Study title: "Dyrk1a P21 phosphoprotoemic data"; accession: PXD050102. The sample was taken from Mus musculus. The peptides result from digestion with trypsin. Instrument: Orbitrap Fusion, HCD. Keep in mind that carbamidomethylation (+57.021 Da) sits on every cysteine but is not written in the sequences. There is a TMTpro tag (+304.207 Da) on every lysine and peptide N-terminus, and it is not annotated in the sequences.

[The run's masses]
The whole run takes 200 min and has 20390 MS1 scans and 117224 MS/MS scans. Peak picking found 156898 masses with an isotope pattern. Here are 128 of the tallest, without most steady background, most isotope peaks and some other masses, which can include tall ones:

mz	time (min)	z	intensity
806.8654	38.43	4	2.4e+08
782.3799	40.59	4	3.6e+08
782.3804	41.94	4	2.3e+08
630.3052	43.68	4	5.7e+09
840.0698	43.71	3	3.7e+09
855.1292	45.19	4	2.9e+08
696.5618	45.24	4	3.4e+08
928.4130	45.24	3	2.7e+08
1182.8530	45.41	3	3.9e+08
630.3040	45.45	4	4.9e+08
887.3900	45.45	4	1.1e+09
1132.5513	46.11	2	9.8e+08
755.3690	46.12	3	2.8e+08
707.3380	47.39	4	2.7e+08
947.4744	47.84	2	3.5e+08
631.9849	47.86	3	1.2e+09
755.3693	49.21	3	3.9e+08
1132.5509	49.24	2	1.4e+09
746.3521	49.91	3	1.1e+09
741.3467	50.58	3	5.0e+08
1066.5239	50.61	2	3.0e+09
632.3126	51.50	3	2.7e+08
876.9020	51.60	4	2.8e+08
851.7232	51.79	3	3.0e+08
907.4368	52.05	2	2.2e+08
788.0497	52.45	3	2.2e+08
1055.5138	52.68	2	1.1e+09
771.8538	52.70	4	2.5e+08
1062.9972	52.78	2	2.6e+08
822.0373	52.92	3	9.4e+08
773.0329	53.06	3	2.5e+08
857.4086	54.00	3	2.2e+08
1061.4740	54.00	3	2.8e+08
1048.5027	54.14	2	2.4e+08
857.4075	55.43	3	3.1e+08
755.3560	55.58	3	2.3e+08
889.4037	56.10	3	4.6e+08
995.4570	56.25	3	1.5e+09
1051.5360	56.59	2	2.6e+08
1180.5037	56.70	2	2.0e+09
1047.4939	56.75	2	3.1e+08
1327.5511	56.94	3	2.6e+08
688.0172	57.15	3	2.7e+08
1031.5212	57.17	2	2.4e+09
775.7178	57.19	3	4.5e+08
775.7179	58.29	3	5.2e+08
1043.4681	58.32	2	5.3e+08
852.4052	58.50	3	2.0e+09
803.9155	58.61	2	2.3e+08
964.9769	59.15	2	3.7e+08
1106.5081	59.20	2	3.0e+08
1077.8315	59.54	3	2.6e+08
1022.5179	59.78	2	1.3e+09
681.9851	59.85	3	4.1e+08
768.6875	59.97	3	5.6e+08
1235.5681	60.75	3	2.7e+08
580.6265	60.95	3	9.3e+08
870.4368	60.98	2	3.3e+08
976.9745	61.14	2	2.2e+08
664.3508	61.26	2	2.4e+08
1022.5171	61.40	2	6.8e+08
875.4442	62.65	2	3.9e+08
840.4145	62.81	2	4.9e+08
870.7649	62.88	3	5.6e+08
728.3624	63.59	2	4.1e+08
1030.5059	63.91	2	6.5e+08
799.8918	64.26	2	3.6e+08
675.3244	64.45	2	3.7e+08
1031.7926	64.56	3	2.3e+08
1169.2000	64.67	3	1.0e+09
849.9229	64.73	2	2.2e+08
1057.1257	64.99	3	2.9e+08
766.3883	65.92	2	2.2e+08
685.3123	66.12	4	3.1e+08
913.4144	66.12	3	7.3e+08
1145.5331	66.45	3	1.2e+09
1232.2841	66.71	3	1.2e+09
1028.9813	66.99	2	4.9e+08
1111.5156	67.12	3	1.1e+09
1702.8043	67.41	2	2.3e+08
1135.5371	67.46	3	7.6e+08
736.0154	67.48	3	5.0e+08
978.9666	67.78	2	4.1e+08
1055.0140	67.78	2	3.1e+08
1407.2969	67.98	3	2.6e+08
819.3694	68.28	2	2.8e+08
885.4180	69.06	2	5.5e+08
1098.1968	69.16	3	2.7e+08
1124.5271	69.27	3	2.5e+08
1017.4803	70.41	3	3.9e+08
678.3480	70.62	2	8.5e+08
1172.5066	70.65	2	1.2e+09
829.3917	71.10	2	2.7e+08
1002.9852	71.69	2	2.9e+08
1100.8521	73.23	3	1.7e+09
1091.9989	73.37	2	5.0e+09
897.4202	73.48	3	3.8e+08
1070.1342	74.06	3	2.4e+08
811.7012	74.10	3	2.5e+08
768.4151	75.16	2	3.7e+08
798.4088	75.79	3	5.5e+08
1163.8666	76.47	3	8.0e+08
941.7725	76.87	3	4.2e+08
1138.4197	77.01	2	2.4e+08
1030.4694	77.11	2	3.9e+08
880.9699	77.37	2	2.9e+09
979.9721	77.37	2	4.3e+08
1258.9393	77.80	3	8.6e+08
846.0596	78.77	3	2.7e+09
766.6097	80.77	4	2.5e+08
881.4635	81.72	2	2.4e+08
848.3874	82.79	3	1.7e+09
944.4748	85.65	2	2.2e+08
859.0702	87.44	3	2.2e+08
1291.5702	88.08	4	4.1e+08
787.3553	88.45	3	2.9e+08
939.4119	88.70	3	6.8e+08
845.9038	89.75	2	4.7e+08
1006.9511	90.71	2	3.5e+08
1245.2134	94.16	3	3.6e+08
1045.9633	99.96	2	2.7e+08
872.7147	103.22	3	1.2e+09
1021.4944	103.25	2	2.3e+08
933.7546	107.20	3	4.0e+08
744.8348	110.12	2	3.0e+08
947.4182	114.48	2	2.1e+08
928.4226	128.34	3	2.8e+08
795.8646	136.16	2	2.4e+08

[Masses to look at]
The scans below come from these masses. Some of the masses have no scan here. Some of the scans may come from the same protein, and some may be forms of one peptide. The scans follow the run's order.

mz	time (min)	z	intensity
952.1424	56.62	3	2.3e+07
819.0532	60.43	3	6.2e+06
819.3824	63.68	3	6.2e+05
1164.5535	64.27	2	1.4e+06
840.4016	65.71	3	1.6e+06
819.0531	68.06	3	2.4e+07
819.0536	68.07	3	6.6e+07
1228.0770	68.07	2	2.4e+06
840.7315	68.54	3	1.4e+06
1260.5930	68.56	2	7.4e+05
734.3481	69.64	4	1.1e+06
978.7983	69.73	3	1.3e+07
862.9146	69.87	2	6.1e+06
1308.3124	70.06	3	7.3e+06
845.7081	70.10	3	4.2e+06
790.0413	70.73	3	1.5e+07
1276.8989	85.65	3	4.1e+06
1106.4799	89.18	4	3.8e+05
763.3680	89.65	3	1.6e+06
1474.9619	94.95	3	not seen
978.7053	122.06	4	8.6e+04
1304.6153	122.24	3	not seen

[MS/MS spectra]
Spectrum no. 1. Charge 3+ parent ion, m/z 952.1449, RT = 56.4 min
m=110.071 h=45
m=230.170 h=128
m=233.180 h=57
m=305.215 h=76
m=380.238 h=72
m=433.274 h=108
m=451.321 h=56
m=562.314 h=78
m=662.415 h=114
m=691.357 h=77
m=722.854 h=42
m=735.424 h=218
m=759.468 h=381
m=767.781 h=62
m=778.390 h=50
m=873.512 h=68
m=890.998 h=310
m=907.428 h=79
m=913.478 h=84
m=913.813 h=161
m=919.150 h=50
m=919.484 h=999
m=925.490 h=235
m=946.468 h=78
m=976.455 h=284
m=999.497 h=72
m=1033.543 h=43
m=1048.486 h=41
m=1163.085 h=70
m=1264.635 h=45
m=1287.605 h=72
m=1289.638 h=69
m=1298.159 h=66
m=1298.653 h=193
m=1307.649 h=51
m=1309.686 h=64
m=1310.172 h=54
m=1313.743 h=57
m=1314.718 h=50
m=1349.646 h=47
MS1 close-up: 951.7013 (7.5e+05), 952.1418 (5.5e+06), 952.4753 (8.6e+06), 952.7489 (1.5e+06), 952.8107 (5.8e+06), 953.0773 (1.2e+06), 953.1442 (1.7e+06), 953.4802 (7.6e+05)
What each peak is: 305.215 tag ion, 380.238 y4²⁺, 433.274 b1, 451.321 y1, 562.314 b2, 662.415 y3, 691.357 b3, 735.424 y10²⁺, 759.468 y4, 778.390 b4, 873.512 y5, 890.998 y13²⁺, 907.428 b5, 919.484 parent-H3PO4³⁺, 946.468 parent-NH3³⁺, 976.455 b6-H3PO4, 999.497 b15-H3PO4²⁺, 1033.543 y16-H3PO4²⁺, 1048.486 b15²⁺, 1287.605 b9-H3PO4, 1313.743 y9
Likeliest peptide: QEESES[Phospho]PVDRPLTENPPNK (99%)

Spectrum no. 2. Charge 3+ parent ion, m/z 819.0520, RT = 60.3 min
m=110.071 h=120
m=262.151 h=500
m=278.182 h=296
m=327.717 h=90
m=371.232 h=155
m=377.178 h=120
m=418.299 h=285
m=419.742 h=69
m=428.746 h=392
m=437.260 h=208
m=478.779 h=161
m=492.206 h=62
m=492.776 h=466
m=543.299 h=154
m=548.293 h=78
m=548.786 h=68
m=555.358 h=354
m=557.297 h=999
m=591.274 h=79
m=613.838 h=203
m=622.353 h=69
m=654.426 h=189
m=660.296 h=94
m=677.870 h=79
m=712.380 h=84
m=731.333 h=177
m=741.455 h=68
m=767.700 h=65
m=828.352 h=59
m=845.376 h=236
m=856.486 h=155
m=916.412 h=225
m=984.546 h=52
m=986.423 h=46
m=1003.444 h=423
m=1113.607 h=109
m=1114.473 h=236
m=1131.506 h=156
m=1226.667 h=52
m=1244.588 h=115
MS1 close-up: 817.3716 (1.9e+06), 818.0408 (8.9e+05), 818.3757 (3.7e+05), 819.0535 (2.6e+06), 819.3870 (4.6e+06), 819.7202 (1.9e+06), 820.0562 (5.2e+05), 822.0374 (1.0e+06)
What each peak is: 110.071 immonium H, 262.151 y2, 278.182 b2²⁺, 327.717 b3²⁺, 371.232 b4²⁺, 377.178 y3, 418.299 b1, 419.742 b5-H2O²⁺, 428.746 b5²⁺, 492.206 y4, 492.776 b6²⁺, 548.293 b7-H2O²⁺, 548.786 b7-NH3²⁺, 555.358 b2, 557.297 b7²⁺, 591.274 y5, 613.838 b8²⁺, 654.426 b3, 660.296 y6-H3PO4, 677.870 b9²⁺, 712.380 b10-H2O²⁺, 731.333 y7-H3PO4, 741.455 b4, 845.376 y8-H3PO4, 856.486 b5, 916.412 y9-H3PO4, 984.546 b6, 1003.444 y10-H3PO4, 1131.506 y11-H3PO4, 1226.667 b8, 1244.588 y12-H3PO4
Likeliest peptide: IHVSDQELQSANAS[Phospho]VDDSR (99%)

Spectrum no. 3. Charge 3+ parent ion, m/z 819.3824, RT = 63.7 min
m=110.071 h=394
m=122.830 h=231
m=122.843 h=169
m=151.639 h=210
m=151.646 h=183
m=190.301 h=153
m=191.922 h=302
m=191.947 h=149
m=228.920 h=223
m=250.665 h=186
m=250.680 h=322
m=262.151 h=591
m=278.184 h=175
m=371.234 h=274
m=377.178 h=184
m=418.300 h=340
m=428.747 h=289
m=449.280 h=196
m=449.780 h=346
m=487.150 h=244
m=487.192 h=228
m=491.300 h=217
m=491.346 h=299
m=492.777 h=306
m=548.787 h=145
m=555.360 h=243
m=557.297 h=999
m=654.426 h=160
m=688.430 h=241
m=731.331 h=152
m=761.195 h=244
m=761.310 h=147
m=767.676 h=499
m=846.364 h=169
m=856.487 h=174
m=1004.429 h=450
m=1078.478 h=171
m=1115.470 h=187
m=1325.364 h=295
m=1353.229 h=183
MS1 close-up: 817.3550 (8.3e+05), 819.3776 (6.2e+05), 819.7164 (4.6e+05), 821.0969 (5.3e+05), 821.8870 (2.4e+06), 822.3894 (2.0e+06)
What each peak is: 110.071 immonium H, 262.151 y2, 278.184 b2²⁺, 371.234 b4²⁺, 377.178 y3, 418.300 b1, 428.747 b5²⁺, 492.777 b6²⁺, 548.787 b7-NH3²⁺, 555.360 b2, 557.297 b7²⁺, 654.426 b3, 731.331 y7-H3PO4, 856.487 b5
Likeliest peptide: IHVSDQELQSANAS[Phospho]VDDSR via the M+1 peak (35%); or IHVSDQELQS[Phospho]AN[Deamidated]ASVDDSR (35%); or IHVSDQELQS[Phospho]ANASVDDSR via the M+1 peak (20%)

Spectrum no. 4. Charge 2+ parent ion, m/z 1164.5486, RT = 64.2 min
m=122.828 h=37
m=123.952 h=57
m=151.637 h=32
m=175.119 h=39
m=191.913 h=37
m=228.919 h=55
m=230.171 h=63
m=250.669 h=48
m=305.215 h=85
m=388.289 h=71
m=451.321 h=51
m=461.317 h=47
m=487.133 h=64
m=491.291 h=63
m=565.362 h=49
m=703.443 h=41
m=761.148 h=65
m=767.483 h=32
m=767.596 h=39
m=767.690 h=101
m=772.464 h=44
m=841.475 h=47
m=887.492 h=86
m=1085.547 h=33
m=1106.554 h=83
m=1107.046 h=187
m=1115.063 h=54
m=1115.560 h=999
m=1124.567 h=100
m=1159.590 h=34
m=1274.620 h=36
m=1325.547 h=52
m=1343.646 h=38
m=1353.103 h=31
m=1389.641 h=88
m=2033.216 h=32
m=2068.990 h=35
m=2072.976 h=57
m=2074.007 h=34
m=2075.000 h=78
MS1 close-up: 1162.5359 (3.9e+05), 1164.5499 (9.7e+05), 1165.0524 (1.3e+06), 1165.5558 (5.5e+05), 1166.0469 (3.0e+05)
What each peak is: 305.215 tag ion, 451.321 y1, 461.317 b1, 565.362 y2, 703.443 b3, 772.464 b4-H3PO4, 841.475 y4, 887.492 b5-H3PO4, 1085.547 y6, 1115.560 parent-H3PO4²⁺, 1274.620 b8-H3PO4, 1389.641 b9-H3PO4
Likeliest peptide: RIES[Phospho]DEEEDFENK (99%)

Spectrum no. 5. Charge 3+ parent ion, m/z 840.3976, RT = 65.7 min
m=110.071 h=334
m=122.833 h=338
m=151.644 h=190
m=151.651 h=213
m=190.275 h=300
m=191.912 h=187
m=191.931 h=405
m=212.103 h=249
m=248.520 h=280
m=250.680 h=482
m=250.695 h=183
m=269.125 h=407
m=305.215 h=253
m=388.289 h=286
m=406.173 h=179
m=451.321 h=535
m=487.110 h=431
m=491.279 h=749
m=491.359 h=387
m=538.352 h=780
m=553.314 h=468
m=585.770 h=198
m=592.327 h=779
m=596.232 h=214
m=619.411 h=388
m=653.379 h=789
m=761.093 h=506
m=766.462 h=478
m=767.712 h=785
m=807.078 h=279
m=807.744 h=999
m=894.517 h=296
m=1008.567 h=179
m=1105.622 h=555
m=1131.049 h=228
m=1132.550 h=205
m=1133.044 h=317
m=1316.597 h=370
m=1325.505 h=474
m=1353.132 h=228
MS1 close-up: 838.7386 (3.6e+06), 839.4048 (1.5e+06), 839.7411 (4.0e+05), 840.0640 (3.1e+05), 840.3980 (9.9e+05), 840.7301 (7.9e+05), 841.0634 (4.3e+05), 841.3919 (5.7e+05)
What each peak is: 212.103 int PN, 269.125 int PNG, 305.215 tag ion, 451.321 y1, 491.279 b2, 538.352 y2, 553.314 y8²⁺, 592.327 b3, 653.379 y3, 766.462 y4, 807.744 parent-H3PO4³⁺, 894.517 y6, 1008.567 y7, 1105.622 y8, 1316.597 b10-H3PO4
Likeliest peptide: ADTPS[Phospho]GDEQEPNGALDSK (98%)

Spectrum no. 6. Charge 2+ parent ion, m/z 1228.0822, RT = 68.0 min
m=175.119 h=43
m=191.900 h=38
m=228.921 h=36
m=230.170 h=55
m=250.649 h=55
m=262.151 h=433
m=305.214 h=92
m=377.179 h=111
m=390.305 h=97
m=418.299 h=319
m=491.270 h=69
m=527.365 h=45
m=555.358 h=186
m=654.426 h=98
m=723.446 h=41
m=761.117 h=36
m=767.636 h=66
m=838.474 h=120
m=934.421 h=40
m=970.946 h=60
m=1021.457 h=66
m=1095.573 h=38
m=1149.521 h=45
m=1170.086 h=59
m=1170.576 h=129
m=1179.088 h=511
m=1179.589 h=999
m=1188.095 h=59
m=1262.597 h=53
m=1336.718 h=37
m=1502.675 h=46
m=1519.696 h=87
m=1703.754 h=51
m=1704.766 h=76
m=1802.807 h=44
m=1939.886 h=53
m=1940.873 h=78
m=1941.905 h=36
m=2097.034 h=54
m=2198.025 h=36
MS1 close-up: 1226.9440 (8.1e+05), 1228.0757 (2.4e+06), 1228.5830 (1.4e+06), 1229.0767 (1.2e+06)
The same neutral mass as scan 2, at another charge, but 8 min later. A modification may sit on another residue here, which would move the fragments between the two sites. The peaks in common include that scan's b1, b2, b3, y2 and y3.
What each peak is: 175.119 y1, 262.151 y2, 305.214 tag ion, 377.179 y3, 390.305 a1, 418.299 b1, 527.365 a2, 555.358 b2, 654.426 b3, 723.446 b4-H3PO4, 838.474 b5-H3PO4, 934.421 y9, 1021.457 y10, 1095.573 b7-H3PO4, 1149.521 y11, 1179.088 parent-H3PO4²⁺, 1179.589 parent-H3PO4²⁺ 13C, 1262.597 y12, 1336.718 b9-H3PO4, 1502.675 y14-NH3, 1519.696 y14, 1703.754 y16-H3PO4, 1704.766 y16-H3PO4 13C, 1802.807 y17-H3PO4, 1939.886 y18-H3PO4
Likeliest peptide: IHVS[Phospho]DQELQSANASVDDSR (99%)

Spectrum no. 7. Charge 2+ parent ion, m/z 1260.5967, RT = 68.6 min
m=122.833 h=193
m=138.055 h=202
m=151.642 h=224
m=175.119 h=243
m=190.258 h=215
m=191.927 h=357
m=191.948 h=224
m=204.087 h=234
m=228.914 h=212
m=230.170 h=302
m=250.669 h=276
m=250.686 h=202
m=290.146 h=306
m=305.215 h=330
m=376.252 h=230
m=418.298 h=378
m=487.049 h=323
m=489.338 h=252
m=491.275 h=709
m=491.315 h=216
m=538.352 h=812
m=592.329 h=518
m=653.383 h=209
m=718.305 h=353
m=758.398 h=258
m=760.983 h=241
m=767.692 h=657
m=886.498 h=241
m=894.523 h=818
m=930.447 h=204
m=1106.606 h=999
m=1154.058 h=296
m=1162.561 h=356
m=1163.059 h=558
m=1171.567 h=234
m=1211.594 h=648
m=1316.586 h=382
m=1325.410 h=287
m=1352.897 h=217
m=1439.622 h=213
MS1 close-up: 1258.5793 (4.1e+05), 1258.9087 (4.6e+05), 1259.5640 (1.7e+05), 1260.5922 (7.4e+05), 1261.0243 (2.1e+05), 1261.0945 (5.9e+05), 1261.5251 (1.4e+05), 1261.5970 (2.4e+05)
Relative to scan 5, this peptide measures about 1.01 Da heavier. The peaks in common include scan 5's b2, b3, y2, y3 and y6. Shifted by that mass: scan 5's y8 to 1106.606.
What each peak is: 305.215 tag ion, 376.252 b1, 491.275 b2, 538.352 y2, 592.329 b3, 653.383 y3, 758.398 b5-H3PO4, 894.523 y6, 930.447 b7-H3PO4, 1106.606 y8, 1211.594 parent-H3PO4²⁺, 1316.586 b10-H3PO4
Likeliest peptide: ADTPS[Phospho]GDEQEPN[Deamidated]GALDSK (90%)

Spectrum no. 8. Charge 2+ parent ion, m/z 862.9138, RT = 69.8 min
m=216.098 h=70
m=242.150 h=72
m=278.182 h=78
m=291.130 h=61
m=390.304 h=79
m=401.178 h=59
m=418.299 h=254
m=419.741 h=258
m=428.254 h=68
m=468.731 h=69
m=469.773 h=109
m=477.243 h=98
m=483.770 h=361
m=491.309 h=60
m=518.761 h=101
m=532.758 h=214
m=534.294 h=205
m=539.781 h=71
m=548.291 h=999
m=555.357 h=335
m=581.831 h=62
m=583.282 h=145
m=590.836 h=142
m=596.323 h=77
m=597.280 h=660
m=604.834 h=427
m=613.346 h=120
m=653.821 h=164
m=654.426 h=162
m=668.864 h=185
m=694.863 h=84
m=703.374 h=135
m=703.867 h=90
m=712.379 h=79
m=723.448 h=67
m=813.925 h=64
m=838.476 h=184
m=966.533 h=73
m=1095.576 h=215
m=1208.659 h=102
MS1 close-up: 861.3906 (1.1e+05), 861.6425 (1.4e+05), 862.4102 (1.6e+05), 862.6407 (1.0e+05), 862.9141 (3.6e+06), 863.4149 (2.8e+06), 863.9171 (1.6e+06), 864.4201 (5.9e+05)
Against scan 2, the neutral mass is about 730.32 Da lighter. Recurring here: scan 2's b1, b2 and b3.
What each peak is: 216.098 int QS, 242.150 int LQ, 291.130 y3, 390.304 a1, 401.178 y4-H2O, 418.299 b1, 483.770 b6-H3PO4²⁺, 532.758 b6²⁺, 548.291 b7-H3PO4²⁺, 555.357 b2, 597.280 b7²⁺, 604.834 b8-H3PO4²⁺, 653.821 b8²⁺, 654.426 b3, 668.864 b9-H3PO4²⁺, 712.379 b10-H3PO4²⁺, 723.448 b4-H3PO4, 813.925 parent-H3PO4²⁺, 838.476 b5-H3PO4, 966.533 b6-H3PO4, 1095.576 b7-H3PO4, 1208.659 b8-H3PO4
Likeliest peptide: IHVS[Phospho]DQELQSAN (99%)

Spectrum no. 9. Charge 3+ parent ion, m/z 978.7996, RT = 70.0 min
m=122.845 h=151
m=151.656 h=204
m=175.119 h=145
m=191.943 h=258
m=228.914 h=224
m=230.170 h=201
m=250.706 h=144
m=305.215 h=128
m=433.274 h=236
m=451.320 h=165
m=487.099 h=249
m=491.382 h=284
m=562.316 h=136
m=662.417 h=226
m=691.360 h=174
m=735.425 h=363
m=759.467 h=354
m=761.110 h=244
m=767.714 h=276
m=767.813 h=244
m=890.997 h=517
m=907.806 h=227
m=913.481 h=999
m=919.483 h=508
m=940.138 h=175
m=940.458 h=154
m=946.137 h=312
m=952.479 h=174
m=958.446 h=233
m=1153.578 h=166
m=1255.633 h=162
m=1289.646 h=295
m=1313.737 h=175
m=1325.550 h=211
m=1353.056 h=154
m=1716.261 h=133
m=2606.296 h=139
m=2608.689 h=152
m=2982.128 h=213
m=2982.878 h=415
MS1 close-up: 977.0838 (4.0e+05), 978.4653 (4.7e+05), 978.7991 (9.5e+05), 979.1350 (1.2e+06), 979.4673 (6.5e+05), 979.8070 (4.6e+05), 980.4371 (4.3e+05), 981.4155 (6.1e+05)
Against scan 1, the neutral mass is about 79.96 Da heavier. The peaks in common include scan 1's b2, b3, y1, y3, y4, y9, y10²⁺ and y13²⁺.
What each peak is: 305.215 tag ion, 433.274 b1, 451.320 y1, 562.316 b2, 662.417 y3, 691.360 b3, 735.425 y10²⁺, 759.467 y4, 890.997 y13²⁺, 946.137 parent-H3PO4³⁺, 1313.737 y9
Likeliest peptide: QEES[Phospho]ES[Phospho]PVDRPLTENPPNK (99%)

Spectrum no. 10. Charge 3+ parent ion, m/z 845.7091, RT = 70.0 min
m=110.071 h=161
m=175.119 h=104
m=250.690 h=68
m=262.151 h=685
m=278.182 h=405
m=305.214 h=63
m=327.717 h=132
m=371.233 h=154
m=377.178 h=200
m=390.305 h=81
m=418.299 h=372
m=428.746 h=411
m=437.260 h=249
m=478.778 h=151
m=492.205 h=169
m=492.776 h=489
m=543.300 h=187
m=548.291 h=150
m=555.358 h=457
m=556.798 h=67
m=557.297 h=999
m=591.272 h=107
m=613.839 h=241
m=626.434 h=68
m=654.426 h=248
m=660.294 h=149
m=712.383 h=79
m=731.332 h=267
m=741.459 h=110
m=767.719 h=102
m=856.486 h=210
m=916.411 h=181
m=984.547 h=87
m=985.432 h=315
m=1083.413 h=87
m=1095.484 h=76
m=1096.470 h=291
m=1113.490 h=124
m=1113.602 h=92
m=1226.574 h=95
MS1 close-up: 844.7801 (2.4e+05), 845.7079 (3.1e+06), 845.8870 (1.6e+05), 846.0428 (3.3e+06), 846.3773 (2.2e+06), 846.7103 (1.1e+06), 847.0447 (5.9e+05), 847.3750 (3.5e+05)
Compared with scan 6, this peptide measures about 79.96 Da heavier. Recurring here: that scan's b1, b2, b3, y1, y2 and y3.
What each peak is: 110.071 immonium H, 175.119 y1, 262.151 y2, 278.182 b2²⁺, 305.214 tag ion, 327.717 b3²⁺, 371.233 b4²⁺, 377.178 y3, 390.305 a1, 418.299 b1, 428.746 b5²⁺, 492.205 y4, 492.776 b6²⁺, 548.291 b7-H2O²⁺, 555.358 b2, 557.297 b7²⁺, 591.272 y5, 613.839 b8²⁺, 626.434 a3, 654.426 b3, 660.294 y6-H3PO4, 712.383 b10-H3PO4²⁺, 731.332 y7-H3PO4, 741.459 b4, 856.486 b5, 916.411 y9-H3PO4, 984.547 b6, 1083.413 y10-H3PO4
Likeliest peptide: IHVSDQELQS[Phospho]ANAS[Phospho]VDDSR (99%)

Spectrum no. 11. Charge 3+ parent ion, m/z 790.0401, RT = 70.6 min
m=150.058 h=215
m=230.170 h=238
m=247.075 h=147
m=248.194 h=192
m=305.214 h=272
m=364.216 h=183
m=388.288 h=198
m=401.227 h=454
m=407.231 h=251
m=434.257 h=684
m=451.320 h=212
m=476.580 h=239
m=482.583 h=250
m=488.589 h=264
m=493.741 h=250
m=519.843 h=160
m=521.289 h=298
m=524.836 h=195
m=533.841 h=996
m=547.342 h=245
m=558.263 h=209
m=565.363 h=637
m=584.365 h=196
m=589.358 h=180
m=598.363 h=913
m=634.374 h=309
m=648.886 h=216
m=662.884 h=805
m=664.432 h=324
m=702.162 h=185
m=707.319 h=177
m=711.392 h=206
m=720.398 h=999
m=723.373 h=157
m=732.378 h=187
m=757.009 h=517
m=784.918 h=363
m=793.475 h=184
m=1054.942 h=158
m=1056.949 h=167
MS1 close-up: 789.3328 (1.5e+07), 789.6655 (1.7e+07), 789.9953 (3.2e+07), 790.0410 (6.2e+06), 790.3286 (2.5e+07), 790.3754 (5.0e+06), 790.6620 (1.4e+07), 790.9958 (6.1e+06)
What each peak is: 305.214 tag ion, 451.320 y1, 547.342 b2, 565.363 y2, 664.432 y3, 793.475 y4
Likeliest peptide: LETS[Phospho]DGDEEGSAEVNK (55%); or LET[Phospho]SDGDEEGSAEVNK (30%); or something else (15%)
The doubt is over which residue is modified.

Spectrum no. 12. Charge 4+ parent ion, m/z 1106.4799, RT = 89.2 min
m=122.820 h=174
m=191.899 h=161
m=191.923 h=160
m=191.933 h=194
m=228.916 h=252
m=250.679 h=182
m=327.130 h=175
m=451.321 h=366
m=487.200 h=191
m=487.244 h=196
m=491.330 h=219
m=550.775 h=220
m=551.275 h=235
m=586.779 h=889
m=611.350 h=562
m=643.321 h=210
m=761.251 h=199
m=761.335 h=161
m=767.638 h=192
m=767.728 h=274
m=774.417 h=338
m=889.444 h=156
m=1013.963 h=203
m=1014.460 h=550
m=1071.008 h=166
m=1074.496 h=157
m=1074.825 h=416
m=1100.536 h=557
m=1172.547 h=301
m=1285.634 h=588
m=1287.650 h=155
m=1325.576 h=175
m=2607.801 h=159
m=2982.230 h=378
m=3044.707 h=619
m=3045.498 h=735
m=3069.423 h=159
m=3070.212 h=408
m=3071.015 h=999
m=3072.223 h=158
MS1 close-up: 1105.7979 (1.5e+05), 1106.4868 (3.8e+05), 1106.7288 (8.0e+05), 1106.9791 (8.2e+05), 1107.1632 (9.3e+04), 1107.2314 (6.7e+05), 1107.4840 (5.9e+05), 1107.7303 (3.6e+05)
What each peak is: 327.130 int DPN, 451.321 y1, 550.775 y6²⁺, 551.275 y6²⁺ 13C, 586.779 b9²⁺, 611.350 y2, 643.321 b10²⁺, 774.417 y3, 889.444 y4, 1013.963 b16²⁺, 1100.536 y6, 1172.547 b9, 1285.634 b10
Likeliest peptide: GSAPHSESDIPEQEEEILGS[Phospho]DDDEQEDPNDYCK (90%)

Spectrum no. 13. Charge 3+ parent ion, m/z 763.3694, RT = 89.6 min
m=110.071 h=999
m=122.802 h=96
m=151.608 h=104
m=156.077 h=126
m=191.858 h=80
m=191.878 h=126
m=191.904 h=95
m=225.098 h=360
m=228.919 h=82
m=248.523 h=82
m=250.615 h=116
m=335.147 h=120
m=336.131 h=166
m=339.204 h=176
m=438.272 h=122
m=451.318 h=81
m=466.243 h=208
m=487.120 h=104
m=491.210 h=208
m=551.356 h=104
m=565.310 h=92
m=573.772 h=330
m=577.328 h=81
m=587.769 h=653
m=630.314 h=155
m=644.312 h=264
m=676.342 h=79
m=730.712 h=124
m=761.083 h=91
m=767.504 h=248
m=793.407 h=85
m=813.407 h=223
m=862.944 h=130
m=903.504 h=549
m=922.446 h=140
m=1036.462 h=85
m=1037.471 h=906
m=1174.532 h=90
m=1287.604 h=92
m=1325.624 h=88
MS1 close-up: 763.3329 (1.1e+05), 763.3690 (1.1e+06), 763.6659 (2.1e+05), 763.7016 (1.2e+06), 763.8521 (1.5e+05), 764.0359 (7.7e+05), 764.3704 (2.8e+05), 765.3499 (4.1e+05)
What each peak is: 110.071 immonium H, 156.077 y1, 225.098 y2-H3PO4, 339.204 int PLQ, 438.272 int PLQV, 466.243 y4-H3PO4, 551.356 int PLQVL, 565.310 y5-H3PO4, 577.328 b3, 587.769 b8²⁺, 644.312 b9²⁺, 730.712 parent-H3PO4³⁺, 793.407 b5, 813.407 b12²⁺, 862.944 b13²⁺, 903.504 y8-H3PO4, 922.446 b6, 1037.471 b7, 1174.532 b8
Likeliest peptide: NSASEEDHLPLQVLQS[Phospho]H (99%)

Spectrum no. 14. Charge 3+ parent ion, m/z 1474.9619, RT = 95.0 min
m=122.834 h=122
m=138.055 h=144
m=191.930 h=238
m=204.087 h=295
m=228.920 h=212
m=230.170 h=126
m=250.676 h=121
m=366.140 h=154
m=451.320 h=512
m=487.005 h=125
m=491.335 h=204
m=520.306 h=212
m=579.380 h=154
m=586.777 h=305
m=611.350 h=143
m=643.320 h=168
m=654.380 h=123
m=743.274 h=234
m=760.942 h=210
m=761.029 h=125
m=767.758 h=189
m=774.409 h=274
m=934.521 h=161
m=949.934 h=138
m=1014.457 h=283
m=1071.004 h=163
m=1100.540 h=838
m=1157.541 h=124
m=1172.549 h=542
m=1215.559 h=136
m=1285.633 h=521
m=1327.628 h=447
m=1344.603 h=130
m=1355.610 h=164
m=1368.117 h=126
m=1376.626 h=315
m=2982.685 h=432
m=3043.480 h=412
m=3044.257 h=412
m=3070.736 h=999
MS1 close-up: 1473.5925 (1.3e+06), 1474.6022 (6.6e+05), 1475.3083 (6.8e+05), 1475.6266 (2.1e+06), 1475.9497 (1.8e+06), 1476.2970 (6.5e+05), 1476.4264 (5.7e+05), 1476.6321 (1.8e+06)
Same neutral mass as scan 12, in a different charge state, but 6 min later. Recurring here: that scan's b9, b9²⁺, b10, b10²⁺, y1, y2, y3 and y6.
What each peak is: 451.320 y1, 520.306 b3, 586.777 b9²⁺, 611.350 y2, 643.320 b10²⁺, 774.409 y3, 1100.540 y6, 1172.549 b9, 1215.559 y7, 1285.633 b10, 1344.603 y8
Likeliest peptide: GSAPHSESDIPEQEEEILGS[Phospho]DDDEQEDPNDYCK (90%)

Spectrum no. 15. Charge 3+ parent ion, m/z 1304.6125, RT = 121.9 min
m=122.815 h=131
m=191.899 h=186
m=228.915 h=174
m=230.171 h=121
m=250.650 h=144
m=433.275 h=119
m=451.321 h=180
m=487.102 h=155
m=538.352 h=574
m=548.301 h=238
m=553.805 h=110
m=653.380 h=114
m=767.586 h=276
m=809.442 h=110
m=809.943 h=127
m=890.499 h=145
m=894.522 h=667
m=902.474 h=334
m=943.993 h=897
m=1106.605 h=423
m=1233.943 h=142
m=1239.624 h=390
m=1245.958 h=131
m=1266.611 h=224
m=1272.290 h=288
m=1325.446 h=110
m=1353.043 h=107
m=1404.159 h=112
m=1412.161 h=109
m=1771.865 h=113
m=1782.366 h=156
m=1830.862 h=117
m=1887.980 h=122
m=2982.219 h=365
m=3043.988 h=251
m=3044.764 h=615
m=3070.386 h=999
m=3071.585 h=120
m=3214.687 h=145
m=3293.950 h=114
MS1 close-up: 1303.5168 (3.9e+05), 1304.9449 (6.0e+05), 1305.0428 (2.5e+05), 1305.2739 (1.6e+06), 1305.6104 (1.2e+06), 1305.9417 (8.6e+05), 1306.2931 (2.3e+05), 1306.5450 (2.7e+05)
Compared with scan 5, this peptide measures about 1392.64 Da heavier. The peaks in common include that scan's y1, y2, y3 and y6.
What each peak is: 433.275 b1, 451.321 y1, 538.352 y2, 548.301 b2, 653.380 y3, 809.442 b11²⁺, 809.943 b11²⁺ 13C, 890.499 b5, 894.522 y6, 902.474 b13²⁺, 943.993 b14-H3PO4²⁺
Likeliest peptide: QDITQLEESIRADT[Phospho]PS[Phospho]GDEQEPNGALDSK (90%)

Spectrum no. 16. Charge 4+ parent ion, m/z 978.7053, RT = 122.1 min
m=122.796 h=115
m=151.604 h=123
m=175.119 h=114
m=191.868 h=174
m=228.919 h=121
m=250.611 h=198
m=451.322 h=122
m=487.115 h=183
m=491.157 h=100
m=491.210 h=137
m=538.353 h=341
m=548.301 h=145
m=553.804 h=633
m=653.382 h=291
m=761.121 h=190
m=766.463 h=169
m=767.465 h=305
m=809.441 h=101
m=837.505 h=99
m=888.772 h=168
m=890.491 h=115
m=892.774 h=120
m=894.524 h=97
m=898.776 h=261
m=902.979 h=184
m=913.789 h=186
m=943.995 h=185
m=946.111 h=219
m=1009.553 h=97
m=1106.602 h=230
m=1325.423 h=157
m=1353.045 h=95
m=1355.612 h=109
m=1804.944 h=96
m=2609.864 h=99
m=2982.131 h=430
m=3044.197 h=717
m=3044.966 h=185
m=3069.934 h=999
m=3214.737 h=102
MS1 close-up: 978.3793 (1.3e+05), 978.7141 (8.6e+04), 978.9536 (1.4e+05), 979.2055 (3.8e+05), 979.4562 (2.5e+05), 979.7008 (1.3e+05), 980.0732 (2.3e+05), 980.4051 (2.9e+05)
Same neutral mass as scan 15, at another charge and at about the same time. Shared peaks include scan 15's b2, b5, b11²⁺, y1, y2, y3 and y6.
What each peak is: 451.322 y1, 538.353 y2, 548.301 b2, 653.382 y3, 766.463 y4, 809.441 b11²⁺, 837.505 y5, 890.491 b5, 894.524 y6, 943.995 b14-H3PO4²⁺
Likeliest peptide: QDITQLEESIRADT[Phospho]PS[Phospho]GDEQEPNGALDSK (85%); or something else (15%)

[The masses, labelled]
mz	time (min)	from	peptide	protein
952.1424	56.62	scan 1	QEESES[Phospho]PVDRPLTENPPNK	Srpk1
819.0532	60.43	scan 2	IHVSDQELQSANAS[Phospho]VDDSR	Uba1
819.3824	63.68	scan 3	IHVSDQELQSANAS[Phospho]VDDSR via the M+1 peak (modification uncertain)	Uba1
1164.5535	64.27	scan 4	RIES[Phospho]DEEEDFENK	Rsf1
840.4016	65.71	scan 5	ADTPS[Phospho]GDEQEPNGALDSK	Srpk1
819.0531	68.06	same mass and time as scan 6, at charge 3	IHVS[Phospho]DQELQSANASVDDSR	Uba1
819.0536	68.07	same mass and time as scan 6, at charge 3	IHVS[Phospho]DQELQSANASVDDSR	Uba1
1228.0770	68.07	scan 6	IHVS[Phospho]DQELQSANASVDDSR	Uba1
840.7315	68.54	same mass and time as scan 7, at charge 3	ADTPS[Phospho]GDEQEPN[Deamidated]GALDSK	Srpk1
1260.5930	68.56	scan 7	ADTPS[Phospho]GDEQEPN[Deamidated]GALDSK	Srpk1
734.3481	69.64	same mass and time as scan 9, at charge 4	QEES[Phospho]ES[Phospho]PVDRPLTENPPNK	Srpk1
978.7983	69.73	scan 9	QEES[Phospho]ES[Phospho]PVDRPLTENPPNK	Srpk1
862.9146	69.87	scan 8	IHVS[Phospho]DQELQSAN	Uba1
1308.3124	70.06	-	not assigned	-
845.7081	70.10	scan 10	IHVSDQELQS[Phospho]ANAS[Phospho]VDDSR	Uba1
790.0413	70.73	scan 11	LETS[Phospho]DGDEEGSAEVNK (site uncertain)	Trpv2
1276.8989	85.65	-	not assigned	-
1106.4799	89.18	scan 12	GSAPHSESDIPEQEEEILGS[Phospho]DDDEQEDPNDYCK	Srpk1
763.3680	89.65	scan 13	NSASEEDHLPLQVLQS[Phospho]H	Trpv2
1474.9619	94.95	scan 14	GSAPHSESDIPEQEEEILGS[Phospho]DDDEQEDPNDYCK	Srpk1
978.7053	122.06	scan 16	QDITQLEESIRADT[Phospho]PS[Phospho]GDEQEPNGALDSK	Srpk1
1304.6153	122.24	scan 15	QDITQLEESIRADT[Phospho]PS[Phospho]GDEQEPNGALDSK	Srpk1

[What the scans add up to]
- Scans 1, 5, 7, 9, 12, 14, 15 and 16: 4 peptides of SRSF protein kinase 1 (Srpk1, O70551). These scans cover residues 32-64, 306-324 and 435-463 of its 648 residues.
- Scans 2, 3, 6, 8 and 10: 2 peptides of Ubiquitin-like modifier-activating enzyme 1 (Uba1, Q02053). These scans cover residues 807-825 of its 1058 residues.
- Scans 11 and 13: 2 peptides of Transient receptor potential cation channel subfamily V member 2 (Trpv2, Q9WTR1). These scans cover residues 12-27 and 740-756 of its 756 residues.